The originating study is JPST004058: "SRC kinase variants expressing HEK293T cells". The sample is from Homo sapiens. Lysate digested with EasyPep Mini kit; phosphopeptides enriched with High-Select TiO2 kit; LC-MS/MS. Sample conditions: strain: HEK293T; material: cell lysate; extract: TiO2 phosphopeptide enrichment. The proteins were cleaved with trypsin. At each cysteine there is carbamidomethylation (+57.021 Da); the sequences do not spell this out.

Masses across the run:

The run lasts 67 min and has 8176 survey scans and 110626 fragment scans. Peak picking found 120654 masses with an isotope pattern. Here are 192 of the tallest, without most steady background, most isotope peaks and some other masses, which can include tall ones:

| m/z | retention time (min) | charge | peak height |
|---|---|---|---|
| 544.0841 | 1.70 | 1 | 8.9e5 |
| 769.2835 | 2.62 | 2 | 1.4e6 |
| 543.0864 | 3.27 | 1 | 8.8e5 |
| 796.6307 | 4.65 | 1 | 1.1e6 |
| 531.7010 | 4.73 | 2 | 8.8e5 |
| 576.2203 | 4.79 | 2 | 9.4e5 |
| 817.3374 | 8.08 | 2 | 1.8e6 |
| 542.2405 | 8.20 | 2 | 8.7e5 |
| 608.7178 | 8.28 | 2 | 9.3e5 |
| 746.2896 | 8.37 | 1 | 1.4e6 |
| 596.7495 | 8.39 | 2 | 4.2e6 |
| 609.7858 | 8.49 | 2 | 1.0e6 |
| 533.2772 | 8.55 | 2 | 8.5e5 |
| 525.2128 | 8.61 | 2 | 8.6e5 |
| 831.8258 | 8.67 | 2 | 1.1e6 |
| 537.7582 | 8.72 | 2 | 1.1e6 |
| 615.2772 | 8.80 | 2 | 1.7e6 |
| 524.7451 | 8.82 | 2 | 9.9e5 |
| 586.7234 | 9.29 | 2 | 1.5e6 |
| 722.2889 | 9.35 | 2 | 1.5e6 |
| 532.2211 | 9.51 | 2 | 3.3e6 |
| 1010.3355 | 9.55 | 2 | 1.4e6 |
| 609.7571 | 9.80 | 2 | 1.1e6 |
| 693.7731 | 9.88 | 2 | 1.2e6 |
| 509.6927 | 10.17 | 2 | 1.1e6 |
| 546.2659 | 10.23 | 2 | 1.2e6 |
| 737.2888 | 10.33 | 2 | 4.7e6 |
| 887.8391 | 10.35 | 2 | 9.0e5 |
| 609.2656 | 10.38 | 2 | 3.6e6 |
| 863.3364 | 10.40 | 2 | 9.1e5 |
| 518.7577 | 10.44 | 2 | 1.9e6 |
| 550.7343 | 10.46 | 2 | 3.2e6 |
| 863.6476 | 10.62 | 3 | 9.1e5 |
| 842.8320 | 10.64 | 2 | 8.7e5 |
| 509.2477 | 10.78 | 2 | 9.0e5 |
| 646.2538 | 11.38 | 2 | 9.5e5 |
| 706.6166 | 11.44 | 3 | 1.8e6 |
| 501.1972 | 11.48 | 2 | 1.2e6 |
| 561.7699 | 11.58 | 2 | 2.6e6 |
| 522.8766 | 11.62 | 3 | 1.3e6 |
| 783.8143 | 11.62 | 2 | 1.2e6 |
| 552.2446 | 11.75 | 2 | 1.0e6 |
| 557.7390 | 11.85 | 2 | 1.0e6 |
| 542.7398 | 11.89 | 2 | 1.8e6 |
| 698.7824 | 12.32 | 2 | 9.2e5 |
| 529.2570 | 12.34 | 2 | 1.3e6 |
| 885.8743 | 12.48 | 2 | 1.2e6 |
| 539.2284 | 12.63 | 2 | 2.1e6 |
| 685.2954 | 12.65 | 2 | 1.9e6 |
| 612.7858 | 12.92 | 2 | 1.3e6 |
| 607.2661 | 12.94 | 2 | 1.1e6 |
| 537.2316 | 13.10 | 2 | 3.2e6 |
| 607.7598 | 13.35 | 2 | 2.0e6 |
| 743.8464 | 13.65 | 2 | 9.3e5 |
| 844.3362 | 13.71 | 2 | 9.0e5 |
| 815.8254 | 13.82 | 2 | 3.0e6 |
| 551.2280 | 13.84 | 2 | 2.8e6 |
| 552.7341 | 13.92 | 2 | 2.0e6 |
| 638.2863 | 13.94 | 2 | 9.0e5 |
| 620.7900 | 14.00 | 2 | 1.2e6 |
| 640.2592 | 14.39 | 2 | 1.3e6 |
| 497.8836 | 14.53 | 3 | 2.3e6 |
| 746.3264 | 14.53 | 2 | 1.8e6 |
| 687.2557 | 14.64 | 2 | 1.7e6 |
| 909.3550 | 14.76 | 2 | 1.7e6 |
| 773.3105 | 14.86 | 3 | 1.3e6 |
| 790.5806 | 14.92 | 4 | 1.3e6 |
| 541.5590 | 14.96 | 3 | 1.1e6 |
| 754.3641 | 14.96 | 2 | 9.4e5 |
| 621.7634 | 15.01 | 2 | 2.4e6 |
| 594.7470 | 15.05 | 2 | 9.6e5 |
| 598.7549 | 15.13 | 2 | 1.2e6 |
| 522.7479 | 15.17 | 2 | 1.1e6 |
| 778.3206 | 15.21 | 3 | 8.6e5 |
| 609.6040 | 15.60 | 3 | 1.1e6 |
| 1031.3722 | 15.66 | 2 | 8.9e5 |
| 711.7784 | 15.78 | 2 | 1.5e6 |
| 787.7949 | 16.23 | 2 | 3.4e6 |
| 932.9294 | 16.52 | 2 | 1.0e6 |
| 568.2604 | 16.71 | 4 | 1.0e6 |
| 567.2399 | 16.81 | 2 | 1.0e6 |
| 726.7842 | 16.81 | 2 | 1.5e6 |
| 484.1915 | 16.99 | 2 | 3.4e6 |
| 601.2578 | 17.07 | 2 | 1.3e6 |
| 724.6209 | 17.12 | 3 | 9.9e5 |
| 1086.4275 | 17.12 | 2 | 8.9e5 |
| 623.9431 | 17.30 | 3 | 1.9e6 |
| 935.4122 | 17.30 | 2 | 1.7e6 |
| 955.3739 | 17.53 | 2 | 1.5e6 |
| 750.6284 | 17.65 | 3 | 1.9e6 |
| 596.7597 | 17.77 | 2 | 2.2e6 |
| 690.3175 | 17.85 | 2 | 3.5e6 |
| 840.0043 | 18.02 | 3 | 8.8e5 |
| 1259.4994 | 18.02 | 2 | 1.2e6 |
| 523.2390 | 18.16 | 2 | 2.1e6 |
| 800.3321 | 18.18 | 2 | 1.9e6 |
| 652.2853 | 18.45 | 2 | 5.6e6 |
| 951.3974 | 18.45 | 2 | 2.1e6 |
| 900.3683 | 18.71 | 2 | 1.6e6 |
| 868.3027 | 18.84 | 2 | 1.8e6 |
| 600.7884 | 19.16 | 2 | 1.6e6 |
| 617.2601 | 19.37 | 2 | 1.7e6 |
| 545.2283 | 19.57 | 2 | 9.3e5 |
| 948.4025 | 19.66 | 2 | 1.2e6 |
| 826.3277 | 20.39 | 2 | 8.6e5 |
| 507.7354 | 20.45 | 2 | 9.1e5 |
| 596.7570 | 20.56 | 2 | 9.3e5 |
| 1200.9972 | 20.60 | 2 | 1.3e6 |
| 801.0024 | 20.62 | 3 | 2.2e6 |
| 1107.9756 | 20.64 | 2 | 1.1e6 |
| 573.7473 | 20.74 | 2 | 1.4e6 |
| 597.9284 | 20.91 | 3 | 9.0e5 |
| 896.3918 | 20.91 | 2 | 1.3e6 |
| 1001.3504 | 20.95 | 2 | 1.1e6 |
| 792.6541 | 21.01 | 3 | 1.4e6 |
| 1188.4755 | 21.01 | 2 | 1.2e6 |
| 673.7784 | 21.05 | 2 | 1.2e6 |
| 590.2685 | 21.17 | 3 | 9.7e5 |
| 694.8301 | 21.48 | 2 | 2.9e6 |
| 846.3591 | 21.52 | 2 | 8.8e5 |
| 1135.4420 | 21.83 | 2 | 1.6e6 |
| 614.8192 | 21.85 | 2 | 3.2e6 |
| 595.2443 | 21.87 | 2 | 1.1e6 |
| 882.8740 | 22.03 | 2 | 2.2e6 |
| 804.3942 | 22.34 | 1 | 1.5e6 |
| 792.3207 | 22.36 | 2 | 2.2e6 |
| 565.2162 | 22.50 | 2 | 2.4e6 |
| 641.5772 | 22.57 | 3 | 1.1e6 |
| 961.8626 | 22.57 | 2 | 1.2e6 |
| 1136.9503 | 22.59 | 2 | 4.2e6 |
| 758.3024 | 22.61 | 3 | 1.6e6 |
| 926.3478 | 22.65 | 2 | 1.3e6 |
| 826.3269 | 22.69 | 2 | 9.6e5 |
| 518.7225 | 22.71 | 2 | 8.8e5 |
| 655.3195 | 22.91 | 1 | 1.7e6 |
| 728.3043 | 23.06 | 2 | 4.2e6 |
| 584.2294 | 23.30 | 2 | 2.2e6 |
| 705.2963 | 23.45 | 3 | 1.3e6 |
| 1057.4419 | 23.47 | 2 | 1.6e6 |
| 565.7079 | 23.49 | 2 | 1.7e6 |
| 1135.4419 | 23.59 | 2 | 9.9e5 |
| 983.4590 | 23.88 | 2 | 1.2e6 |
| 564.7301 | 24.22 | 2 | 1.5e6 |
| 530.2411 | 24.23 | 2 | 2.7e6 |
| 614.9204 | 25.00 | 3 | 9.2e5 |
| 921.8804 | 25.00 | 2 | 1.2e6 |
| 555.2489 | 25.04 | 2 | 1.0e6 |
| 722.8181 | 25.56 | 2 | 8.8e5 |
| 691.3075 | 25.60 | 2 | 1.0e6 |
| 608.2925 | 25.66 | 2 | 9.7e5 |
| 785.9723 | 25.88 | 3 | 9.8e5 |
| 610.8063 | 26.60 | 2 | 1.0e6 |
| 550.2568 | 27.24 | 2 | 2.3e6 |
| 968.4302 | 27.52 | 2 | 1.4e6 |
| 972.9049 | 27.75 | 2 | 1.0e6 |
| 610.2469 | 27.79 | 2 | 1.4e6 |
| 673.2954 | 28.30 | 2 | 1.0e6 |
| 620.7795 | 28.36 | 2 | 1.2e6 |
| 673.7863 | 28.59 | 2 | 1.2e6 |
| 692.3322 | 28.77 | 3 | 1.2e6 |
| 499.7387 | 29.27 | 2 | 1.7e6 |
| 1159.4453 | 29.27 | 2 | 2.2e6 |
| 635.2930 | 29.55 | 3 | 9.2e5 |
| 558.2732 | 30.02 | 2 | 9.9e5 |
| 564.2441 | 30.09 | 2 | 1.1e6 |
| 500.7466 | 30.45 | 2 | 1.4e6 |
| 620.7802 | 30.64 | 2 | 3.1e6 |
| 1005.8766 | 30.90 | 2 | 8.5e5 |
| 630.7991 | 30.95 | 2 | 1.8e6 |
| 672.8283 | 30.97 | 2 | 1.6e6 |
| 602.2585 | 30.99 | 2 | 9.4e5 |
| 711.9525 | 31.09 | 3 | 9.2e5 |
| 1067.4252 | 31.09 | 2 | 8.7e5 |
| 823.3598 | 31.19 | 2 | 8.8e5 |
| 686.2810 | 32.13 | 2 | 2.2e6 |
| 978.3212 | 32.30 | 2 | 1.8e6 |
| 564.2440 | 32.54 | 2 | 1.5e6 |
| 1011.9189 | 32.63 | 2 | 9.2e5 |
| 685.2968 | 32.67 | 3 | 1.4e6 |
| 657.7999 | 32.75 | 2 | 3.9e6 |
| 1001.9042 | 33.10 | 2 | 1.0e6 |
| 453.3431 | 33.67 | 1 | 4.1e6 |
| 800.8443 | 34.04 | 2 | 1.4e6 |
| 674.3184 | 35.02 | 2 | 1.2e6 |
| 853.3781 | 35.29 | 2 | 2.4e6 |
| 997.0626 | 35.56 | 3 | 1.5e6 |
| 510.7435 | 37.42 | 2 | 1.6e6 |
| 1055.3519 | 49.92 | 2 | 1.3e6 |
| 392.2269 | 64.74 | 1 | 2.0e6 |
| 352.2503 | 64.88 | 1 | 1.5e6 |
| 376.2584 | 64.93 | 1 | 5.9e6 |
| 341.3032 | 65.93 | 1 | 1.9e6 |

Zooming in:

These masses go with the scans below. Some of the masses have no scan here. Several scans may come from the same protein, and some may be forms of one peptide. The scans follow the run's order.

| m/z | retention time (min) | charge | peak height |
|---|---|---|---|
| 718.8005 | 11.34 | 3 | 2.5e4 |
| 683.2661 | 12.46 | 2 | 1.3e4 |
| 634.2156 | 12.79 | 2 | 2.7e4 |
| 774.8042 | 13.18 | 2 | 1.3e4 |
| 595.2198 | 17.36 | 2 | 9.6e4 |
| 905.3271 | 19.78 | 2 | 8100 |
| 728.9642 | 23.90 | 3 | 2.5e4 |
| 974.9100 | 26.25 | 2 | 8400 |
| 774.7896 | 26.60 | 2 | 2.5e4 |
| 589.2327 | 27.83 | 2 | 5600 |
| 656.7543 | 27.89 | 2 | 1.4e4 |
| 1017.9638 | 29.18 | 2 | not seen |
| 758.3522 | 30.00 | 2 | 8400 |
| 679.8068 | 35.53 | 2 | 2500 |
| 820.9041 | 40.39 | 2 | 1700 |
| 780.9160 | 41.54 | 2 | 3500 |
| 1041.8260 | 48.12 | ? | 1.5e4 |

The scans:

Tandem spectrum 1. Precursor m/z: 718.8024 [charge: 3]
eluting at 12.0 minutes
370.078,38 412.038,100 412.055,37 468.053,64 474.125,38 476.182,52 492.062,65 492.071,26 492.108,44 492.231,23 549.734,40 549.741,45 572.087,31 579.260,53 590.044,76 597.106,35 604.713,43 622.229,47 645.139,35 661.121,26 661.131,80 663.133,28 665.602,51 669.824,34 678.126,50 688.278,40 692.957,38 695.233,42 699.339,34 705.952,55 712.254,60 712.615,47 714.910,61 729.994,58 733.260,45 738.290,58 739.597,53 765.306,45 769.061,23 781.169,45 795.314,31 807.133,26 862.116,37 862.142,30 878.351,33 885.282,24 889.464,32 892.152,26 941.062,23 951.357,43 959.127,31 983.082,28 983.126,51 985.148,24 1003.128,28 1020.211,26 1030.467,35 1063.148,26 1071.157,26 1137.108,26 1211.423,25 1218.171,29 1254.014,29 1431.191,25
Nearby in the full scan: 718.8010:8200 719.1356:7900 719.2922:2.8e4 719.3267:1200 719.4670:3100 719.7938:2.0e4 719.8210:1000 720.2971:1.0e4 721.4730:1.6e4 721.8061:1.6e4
Putative peptide: no peptide assigned

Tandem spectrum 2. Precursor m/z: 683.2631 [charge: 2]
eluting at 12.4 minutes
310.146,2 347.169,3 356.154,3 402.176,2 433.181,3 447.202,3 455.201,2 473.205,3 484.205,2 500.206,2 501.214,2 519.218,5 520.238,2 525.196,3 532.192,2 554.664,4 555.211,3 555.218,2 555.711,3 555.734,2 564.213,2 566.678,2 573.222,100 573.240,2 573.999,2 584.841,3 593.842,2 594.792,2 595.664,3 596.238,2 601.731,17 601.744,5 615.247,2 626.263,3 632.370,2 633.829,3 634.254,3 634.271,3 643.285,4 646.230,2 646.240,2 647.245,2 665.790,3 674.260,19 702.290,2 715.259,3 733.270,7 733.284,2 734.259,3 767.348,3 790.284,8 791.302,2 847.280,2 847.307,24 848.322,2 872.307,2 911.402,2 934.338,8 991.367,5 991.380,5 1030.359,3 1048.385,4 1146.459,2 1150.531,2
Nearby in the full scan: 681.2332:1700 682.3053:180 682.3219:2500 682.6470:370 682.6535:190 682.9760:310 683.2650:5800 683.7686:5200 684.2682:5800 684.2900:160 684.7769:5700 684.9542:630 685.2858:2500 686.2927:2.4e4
Putative peptide: GYNS[+79.9663]VMNESER
How sure: leaning, 70%
Next best: GY[+79.9663]NSVMNESER (doubtful, 5%)
The site of the modification is ambiguous.
Source protein: Zinc finger protein 804A (ZNF804A, Q7Z570), if the peptide is right
Marked peaks under the best match:
520.238 y4
564.213 y9-H2O(2+)
573.222 y9(2+)
634.271 y5
646.240 y10-NH3(2+)
674.260 precursor-H2O(2+)

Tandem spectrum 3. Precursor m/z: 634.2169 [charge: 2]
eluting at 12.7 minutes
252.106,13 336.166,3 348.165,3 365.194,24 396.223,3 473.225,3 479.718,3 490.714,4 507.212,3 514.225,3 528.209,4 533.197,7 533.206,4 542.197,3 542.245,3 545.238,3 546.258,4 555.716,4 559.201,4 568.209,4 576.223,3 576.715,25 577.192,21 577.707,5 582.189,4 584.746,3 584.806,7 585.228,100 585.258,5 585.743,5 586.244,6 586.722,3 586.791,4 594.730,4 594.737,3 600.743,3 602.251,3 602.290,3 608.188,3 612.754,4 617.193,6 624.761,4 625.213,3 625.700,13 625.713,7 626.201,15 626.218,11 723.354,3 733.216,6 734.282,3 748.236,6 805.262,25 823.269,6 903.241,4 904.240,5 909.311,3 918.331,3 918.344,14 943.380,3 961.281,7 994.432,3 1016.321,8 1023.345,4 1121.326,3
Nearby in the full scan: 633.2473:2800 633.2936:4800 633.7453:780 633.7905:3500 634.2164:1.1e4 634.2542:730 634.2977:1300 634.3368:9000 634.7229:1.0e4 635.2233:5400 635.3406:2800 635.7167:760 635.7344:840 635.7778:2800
Putative peptide: NHLGS[+79.9663]Y[+79.9663]ECK
How sure: confident, 99%
Source protein: Splicing factor 3A subunit 2 (SF3A2, Q15428)
Marked peaks:
252.106 b2
348.165 b3-NH3
365.194 b3
528.209 y8-H3PO4(2+)
577.192 y8(2+)
585.228 precursor-H3PO4(2+)
625.213 precursor-H2O(2+)
625.700 precursor-NH3(2+)
626.201 precursor-NH3(2+) isotope
748.236 y5-H3PO4
805.262 y6-H3PO4
903.241 y6
918.344 y7-H3PO4
961.281 b7
1016.321 y7
1023.345 b8-H3PO4
1121.326 b8

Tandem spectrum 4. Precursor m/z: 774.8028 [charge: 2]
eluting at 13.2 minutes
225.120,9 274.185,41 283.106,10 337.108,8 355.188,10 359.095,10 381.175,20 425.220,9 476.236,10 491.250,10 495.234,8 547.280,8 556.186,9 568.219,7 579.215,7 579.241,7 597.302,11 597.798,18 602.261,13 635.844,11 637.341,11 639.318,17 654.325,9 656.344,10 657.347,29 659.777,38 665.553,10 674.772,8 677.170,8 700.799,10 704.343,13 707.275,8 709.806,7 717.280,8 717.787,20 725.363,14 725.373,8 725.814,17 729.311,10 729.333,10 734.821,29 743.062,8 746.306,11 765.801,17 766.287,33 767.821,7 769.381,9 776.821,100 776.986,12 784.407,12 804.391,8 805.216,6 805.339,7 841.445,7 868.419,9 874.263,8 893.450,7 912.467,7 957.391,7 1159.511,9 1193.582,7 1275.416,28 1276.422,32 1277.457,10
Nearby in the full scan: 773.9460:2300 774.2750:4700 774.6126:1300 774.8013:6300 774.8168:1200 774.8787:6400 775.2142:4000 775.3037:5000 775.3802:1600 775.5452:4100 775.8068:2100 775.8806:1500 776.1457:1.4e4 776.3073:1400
Putative peptide: DDDRY[+79.9663]EQASDVR
How sure: confident, 99%
Source protein: Transcription initiation factor TFIID subunit 4 (TAF4, O00268)
Marked peaks:
274.185 y2
547.280 y5
602.261 y9(2+)
659.777 y10(2+)
717.280 y11(2+)
725.814 precursor-H3PO4(2+)
765.801 precursor-H2O(2+)
766.287 precursor-NH3(2+)
804.391 y7
874.263 b6
1275.416 b10
1276.422 b10 isotope

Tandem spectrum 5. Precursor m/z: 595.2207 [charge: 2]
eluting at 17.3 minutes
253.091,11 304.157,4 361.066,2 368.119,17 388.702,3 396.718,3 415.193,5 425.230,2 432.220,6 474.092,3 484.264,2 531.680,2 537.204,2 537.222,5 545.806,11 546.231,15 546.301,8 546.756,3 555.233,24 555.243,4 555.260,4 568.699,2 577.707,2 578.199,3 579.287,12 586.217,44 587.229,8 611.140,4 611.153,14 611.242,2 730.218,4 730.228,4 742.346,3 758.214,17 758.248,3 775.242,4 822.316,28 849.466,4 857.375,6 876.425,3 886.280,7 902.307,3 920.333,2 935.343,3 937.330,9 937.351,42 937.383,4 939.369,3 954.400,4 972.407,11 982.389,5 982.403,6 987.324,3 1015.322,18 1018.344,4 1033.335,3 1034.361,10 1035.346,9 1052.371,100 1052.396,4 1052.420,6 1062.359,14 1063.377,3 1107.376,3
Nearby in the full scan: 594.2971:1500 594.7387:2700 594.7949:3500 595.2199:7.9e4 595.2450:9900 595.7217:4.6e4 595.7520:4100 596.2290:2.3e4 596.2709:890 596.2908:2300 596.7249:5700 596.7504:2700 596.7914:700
Putative peptide: HDDY[+79.9663]FQER
How sure: confident, 99%
Source protein: Cleavage and polyadenylation specificity factor subunit 7 (CPSF7, Q8N684)
Marked peaks:
253.091 b2
304.157 y2
368.119 b3
415.193 y3-NH3
432.220 y3
474.092 internal-DDY[+79.9663]
546.231 precursor-H3PO4(2+)
579.287 y4
586.217 precursor-H2O(2+)
611.153 b4
730.218 a5
758.214 b5
822.316 y5
886.280 b6
920.333 y6-NH3
937.351 y6
987.324 a7
1015.322 b7
1034.361 y7-H2O
1035.346 y7-NH3
1052.371 y7

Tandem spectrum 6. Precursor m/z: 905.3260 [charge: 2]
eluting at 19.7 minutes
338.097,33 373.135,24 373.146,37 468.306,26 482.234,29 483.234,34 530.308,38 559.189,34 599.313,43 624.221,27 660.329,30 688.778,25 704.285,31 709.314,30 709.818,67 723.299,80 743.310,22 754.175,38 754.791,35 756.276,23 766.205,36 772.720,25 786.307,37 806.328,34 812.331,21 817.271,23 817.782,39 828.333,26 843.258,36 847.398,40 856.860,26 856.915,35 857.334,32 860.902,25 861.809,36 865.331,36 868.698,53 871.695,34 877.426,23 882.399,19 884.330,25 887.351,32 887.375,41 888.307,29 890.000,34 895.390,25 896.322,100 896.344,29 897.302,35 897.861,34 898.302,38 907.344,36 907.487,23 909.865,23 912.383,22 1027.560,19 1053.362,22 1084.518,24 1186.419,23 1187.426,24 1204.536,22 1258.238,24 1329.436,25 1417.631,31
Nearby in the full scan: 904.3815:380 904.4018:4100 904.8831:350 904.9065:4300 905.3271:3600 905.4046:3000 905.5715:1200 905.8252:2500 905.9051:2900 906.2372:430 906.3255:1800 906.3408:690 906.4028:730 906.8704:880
Putative peptide: SHSGIDCSY[+79.9663]VECCR
How sure: leaning, 80%
Next best: SHSGIDCS[+79.9663]YVECCR (doubtful, 5%)
The site of the modification is ambiguous.
Source protein: Protein YAE1 homolog (YAE1, Q9NRH1)
Marked peaks under the best match:
482.234 b5
624.221 y4
723.299 y5
861.809 y13(2+)
896.322 precursor-H2O(2+)
1053.362 y7
1186.419 b10
1187.426 b10 isotope

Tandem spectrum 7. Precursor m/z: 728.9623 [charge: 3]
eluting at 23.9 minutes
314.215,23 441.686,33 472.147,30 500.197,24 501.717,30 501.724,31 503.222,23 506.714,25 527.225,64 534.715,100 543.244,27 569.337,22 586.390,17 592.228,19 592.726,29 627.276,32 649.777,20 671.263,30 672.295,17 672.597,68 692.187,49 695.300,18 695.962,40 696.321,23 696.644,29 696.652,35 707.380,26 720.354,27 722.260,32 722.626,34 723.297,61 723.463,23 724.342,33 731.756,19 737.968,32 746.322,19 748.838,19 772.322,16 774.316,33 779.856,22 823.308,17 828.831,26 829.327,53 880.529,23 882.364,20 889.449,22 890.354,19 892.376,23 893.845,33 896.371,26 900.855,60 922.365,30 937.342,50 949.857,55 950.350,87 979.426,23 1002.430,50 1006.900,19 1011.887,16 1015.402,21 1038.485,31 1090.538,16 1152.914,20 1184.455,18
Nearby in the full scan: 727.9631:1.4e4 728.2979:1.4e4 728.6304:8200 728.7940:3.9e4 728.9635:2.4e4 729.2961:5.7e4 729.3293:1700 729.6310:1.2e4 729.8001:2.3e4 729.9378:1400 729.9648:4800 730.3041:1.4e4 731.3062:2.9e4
Putative peptide: RRPY[+79.9663]NDDADIDY[+79.9663]INER
How sure: fairly confident, 90%
Source protein: Pre-mRNA-splicing factor SYF2 (SYF2, O95926)
Marked peaks:
441.686 b6(2+)
501.717 y7(2+)
534.715 b8(2+)
592.228 b9(2+)
774.316 y5
882.364 b6
1002.430 y7

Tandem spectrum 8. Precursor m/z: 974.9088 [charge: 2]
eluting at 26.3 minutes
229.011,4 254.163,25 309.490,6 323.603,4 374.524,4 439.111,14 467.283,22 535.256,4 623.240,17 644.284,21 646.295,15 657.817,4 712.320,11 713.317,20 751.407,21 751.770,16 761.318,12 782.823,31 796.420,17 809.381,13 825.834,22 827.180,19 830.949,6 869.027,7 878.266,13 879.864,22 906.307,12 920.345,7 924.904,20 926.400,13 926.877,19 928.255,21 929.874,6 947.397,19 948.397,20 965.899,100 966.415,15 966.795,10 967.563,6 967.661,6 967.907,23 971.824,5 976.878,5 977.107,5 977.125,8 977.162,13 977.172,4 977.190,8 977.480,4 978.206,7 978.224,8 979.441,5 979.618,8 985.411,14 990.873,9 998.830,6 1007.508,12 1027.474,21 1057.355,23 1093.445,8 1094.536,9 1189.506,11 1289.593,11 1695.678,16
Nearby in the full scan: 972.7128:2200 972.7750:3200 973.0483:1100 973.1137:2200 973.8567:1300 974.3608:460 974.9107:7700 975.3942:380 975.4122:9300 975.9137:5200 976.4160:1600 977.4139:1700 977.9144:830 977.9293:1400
Putative peptide: RPYNDDADIDY[+79.9663]INER
How sure: fairly confident, 90%
Source protein: Pre-mRNA-splicing factor SYF2 (SYF2, O95926)
Marked peaks:
254.163 b2
646.295 b5
761.318 b6
947.397 b8
948.397 b8 isotope
965.899 precursor-H2O(2+)
966.415 precursor-NH3(2+)
985.411 y7-NH3
1695.678 y13

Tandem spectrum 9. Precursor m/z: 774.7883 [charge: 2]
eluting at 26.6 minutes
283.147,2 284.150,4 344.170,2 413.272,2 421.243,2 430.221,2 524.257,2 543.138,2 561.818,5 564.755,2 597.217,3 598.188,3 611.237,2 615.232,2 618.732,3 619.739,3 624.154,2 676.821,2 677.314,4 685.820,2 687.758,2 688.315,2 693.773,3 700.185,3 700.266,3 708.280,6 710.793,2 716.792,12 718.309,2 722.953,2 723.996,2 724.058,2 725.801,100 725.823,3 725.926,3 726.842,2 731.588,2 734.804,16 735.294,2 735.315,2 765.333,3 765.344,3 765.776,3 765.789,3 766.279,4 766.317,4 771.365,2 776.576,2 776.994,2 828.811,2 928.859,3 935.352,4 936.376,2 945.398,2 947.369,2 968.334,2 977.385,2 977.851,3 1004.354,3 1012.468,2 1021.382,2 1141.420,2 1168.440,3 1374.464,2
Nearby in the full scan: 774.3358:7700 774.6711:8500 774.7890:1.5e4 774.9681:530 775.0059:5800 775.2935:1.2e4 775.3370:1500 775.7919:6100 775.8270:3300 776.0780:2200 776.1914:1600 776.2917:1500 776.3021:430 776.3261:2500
Putative peptide: RGS[+79.9663]FSSENY[+79.9663]WR
How sure: leaning, 70%
Next best: RGS[+79.9663]FSS[+79.9663]ENYWR (doubtful, 15%)
The site of the modification is ambiguous.
Source protein: RNA demethylase ALKBH5 (ALKBH5, Q6P6C2)
Marked peaks under the best match:
283.147 b3-H3PO4
344.170 y2-NH3
430.221 b4-H3PO4
597.217 b5-H2O
615.232 b5
725.801 precursor-H3PO4(2+)
765.776 precursor-H2O(2+)
766.279 precursor-NH3(2+)
1004.354 y7-NH3
1021.382 y7
1168.440 y8
1374.464 b10

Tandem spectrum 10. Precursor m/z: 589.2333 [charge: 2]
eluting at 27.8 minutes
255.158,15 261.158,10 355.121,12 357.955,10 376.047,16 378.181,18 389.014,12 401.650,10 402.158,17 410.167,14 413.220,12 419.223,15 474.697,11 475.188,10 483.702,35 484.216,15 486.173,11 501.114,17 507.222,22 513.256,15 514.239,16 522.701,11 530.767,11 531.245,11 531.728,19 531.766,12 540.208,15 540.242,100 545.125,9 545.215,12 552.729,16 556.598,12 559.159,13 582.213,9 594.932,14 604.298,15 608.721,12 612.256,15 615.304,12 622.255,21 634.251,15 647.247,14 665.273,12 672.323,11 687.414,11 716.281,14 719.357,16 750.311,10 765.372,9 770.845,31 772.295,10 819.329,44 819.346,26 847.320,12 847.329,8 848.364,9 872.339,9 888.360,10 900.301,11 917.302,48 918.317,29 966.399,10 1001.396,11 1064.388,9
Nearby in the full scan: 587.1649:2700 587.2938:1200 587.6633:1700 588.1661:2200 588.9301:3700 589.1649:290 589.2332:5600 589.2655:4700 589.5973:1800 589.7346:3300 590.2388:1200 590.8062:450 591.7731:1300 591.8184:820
Putative peptide: LFS[+79.9663]QDECAK
How sure: confident, 99%
Source protein: RNA demethylase ALKBH5 (ALKBH5, Q6P6C2)
Marked peaks:
261.158 b2
378.181 y3
410.167 y7-H3PO4(2+)
483.702 y8-H3PO4(2+)
507.222 y4
540.242 precursor-H3PO4(2+)
622.255 y5
750.311 y6
819.329 y7-H3PO4
917.302 y7
966.399 y8-H3PO4
1064.388 y8

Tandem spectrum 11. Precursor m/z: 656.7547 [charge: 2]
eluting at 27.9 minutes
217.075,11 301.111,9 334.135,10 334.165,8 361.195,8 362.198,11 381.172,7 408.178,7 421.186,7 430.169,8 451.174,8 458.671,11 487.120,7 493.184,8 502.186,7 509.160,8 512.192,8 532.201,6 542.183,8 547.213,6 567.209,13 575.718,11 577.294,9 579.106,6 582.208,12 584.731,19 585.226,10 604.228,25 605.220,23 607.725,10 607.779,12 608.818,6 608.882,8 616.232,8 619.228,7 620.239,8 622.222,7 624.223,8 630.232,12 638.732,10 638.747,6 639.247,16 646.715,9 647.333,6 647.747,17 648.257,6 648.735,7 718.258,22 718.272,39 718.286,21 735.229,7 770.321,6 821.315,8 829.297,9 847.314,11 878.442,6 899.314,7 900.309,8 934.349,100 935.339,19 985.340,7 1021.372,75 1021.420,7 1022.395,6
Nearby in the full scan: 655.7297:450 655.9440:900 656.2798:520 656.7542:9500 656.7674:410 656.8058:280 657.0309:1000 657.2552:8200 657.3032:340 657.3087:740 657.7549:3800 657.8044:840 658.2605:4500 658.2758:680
Putative peptide: GSFSSENY[+79.9663]WR
How sure: confident, 99%
Source protein: RNA demethylase ALKBH5 (ALKBH5, Q6P6C2)
Marked peaks:
361.195 y2
458.671 y6-H2O(2+)
487.120 internal-ENY[+79.9663]
502.186 y7-H2O(2+)
575.718 y8-H2O(2+)
584.731 y8(2+)
604.228 y3
619.228 y9-H2O(2+)
647.747 precursor-H2O(2+)
718.272 y4
829.297 y5-H2O
847.314 y5
934.349 y6
1021.372 y7

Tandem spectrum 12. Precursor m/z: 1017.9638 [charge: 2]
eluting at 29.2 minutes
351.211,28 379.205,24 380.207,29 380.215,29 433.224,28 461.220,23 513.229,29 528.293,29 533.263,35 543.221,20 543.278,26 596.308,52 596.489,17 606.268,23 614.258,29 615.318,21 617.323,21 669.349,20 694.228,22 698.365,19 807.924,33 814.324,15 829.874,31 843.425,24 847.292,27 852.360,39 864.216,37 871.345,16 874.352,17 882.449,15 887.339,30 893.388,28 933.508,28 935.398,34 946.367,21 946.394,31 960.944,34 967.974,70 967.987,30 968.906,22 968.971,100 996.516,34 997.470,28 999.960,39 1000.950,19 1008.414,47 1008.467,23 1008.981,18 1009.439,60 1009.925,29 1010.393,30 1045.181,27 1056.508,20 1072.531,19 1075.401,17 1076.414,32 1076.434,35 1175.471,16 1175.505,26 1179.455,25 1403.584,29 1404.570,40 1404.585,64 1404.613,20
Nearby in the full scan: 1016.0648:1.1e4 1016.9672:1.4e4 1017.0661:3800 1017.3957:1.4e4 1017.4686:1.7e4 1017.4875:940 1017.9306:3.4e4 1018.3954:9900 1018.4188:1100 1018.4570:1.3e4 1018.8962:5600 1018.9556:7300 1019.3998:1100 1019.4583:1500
Putative peptide: ASTVSSVTQVEVDENAY[+79.9663]R
How sure: fairly confident, 90%
Source protein: Neuroepithelial cell-transforming gene 1 protein (NET1, Q7Z628)
Marked peaks:
533.263 b6
843.425 b9-H2O
847.292 y6
946.367 y7
968.971 precursor-H3PO4(2+)
1009.439 precursor-NH3(2+)
1072.531 b11-NH3
1075.401 y8
1403.584 y11

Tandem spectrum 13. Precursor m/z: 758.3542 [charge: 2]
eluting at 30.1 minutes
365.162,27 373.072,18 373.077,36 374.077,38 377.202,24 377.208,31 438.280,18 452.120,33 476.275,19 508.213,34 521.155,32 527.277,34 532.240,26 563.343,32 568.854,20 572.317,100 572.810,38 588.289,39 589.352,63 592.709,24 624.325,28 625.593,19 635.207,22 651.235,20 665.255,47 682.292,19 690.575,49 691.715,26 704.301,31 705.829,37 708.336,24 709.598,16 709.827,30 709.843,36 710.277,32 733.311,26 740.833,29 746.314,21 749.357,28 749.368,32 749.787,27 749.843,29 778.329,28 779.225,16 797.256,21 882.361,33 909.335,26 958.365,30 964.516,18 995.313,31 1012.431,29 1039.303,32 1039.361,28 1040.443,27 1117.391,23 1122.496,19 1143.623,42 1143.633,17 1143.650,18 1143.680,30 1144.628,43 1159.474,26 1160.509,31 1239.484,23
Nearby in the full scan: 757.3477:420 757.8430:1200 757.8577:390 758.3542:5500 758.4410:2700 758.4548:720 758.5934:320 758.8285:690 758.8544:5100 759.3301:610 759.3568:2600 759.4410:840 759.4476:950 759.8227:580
Putative peptide: EY[+79.9663]PSEQIIVTEK
How sure: fairly confident, 90%
Source protein: DET1- and DDB1-associated protein 1 (DDA1, Q9BW61)
Marked peaks:
373.077 b2
377.202 y3
452.120 b3-H2O
476.275 y4
572.317 y10(2+)
589.352 y5
749.357 precursor-H2O(2+)
749.843 precursor-NH3(2+)
909.335 b7-H2O
1012.431 a8
1040.443 b8
1122.496 b9-NH3
1143.623 y10

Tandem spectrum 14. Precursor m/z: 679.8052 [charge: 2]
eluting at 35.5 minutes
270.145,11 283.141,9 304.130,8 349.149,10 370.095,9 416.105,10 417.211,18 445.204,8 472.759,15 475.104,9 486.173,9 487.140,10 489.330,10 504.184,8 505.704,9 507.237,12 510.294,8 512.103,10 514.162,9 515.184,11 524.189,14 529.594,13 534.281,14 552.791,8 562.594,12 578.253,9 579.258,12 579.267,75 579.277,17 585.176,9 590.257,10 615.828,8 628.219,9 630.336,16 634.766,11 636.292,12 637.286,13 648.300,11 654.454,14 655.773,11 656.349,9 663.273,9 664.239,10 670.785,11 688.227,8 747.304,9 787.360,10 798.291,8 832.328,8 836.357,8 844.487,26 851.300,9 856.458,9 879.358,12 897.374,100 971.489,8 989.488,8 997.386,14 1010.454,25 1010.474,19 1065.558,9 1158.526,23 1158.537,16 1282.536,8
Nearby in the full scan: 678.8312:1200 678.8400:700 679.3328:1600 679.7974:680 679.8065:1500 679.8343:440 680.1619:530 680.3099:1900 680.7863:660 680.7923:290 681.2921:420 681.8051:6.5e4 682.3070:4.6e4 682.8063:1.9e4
Putative peptide: SNFIYGSY[+79.9663]LSK
How sure: tentative, 55%
Next best: SNFIY[+79.9663]GSYLSK (tentative, 40%)
The site of the modification is ambiguous.
Source protein: N-acetyltransferase ESCO1 (ESCO1, Q5FWF5)
Marked peaks under the best match:
349.149 b3
445.204 b4-NH3
579.267 y9(2+)
590.257 y4
636.292 y10(2+)
879.358 y7-H2O
897.374 y7
1010.454 y8

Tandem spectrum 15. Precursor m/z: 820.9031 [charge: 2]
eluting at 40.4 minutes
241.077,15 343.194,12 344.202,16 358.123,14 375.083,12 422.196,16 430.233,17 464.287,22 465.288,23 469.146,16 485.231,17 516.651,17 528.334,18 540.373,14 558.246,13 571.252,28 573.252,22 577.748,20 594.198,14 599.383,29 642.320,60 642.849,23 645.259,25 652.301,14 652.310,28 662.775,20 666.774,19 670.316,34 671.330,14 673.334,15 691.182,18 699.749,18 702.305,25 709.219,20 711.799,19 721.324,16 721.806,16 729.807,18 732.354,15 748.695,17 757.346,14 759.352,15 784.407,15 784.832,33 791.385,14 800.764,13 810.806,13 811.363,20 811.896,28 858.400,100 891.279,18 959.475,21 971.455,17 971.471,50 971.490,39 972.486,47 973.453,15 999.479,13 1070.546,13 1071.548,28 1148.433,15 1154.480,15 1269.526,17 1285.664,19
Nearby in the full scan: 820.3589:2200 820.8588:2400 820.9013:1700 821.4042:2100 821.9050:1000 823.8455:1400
Putative peptide: LY[+79.9663]TLVLTDPDAPSR
How sure: fairly confident, 95%
Source protein: Phosphatidylethanolamine-binding protein 1 (PEBP1, P30086)
Marked peaks:
430.233 y4
571.252 b4
642.320 y6
642.849 y12(2+)
652.310 b5-H2O
670.316 b5
757.346 y7
811.896 precursor-H2O(2+)
858.400 y8
971.471 y9
971.490 a8
972.486 a8 isotope
999.479 b8
1070.546 y10

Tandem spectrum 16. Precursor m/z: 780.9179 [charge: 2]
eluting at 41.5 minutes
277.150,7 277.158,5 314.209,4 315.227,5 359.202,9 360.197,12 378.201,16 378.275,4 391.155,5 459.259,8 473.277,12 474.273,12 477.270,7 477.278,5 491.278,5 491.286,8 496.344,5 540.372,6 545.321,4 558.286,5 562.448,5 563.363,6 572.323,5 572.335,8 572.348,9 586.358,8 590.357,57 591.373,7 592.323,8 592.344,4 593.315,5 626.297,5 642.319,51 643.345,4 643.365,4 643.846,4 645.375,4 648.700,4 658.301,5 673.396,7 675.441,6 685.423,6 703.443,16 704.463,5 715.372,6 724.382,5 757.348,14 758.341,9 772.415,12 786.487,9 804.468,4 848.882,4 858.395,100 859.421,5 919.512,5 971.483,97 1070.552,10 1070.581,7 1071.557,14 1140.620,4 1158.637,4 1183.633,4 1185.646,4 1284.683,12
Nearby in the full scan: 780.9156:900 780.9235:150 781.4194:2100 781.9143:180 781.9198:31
Relative to scan 15, the neutral mass is about 79.97 Da lighter. The peaks in common include that scan's y6, y7, y8, y9 and y10. Shifted by that mass: scan 15's b4 to 491.286, b5 to 590.357, b8 to 919.512.
Putative peptide: LYTLVLTDPDAPSR
How sure: confident, 99%
Source protein: Phosphatidylethanolamine-binding protein 1 (PEBP1, P30086)
Marked peaks:
277.158 b2
314.209 internal-TLV
359.202 y3
360.197 b3-H2O
378.201 b3
473.277 b4-H2O
477.270 internal-YTLV
491.286 b4
572.348 b5-H2O
590.357 b5
592.323 y11(2+)
642.319 y6
675.441 a6
685.423 b6-H2O
703.443 b6
715.372 y13-H2O(2+)
724.382 y13(2+)
757.348 y7
772.415 precursor-NH3(2+)
786.487 b7-H2O
858.395 y8
919.512 b8
971.483 y9
1070.552 y10
1183.633 y11
1284.683 y12

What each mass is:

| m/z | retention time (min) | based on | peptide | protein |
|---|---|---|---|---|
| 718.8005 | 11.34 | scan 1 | unknown | - |
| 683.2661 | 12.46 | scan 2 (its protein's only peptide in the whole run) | GYNS[+79.9663]VMNESER (uncertain) | ZNF804A, if the peptide is right (rests on one peptide) |
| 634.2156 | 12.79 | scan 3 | NHLGS[+79.9663]Y[+79.9663]ECK | SF3A2 |
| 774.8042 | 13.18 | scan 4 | DDDRY[+79.9663]EQASDVR | TAF4 |
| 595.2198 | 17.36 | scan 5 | HDDY[+79.9663]FQER | CPSF7 |
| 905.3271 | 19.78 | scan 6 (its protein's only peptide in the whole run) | SHSGIDCSY[+79.9663]VECCR (site uncertain) | YAE1 (rests on one peptide) |
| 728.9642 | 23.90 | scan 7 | RRPY[+79.9663]NDDADIDY[+79.9663]INER | SYF2 |
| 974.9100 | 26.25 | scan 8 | RPYNDDADIDY[+79.9663]INER | SYF2 |
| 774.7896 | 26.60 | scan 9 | RGS[+79.9663]FSSENY[+79.9663]WR (site uncertain) | ALKBH5 |
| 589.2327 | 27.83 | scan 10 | LFS[+79.9663]QDECAK | ALKBH5 |
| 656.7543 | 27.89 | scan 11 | GSFSSENY[+79.9663]WR | ALKBH5 |
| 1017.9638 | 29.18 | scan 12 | ASTVSSVTQVEVDENAY[+79.9663]R | NET1 |
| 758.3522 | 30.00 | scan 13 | EY[+79.9663]PSEQIIVTEK | DDA1 |
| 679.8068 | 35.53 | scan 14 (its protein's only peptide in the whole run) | SNFIYGSY[+79.9663]LSK (site uncertain) | ESCO1 (rests on one peptide) |
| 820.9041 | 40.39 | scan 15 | LY[+79.9663]TLVLTDPDAPSR | PEBP1 |
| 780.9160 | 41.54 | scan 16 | LYTLVLTDPDAPSR | PEBP1 |
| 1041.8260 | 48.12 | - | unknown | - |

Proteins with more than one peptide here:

- Scans 7 and 8: 2 peptides of Pre-mRNA-splicing factor SYF2 (SYF2, O95926). These scans cover residues 199-214 of its 243 residues.
- Scans 9, 10 and 11: 3 peptides of RNA demethylase ALKBH5 (ALKBH5, Q6P6C2). These scans cover residues 94-102 and 359-369 of its 394 residues.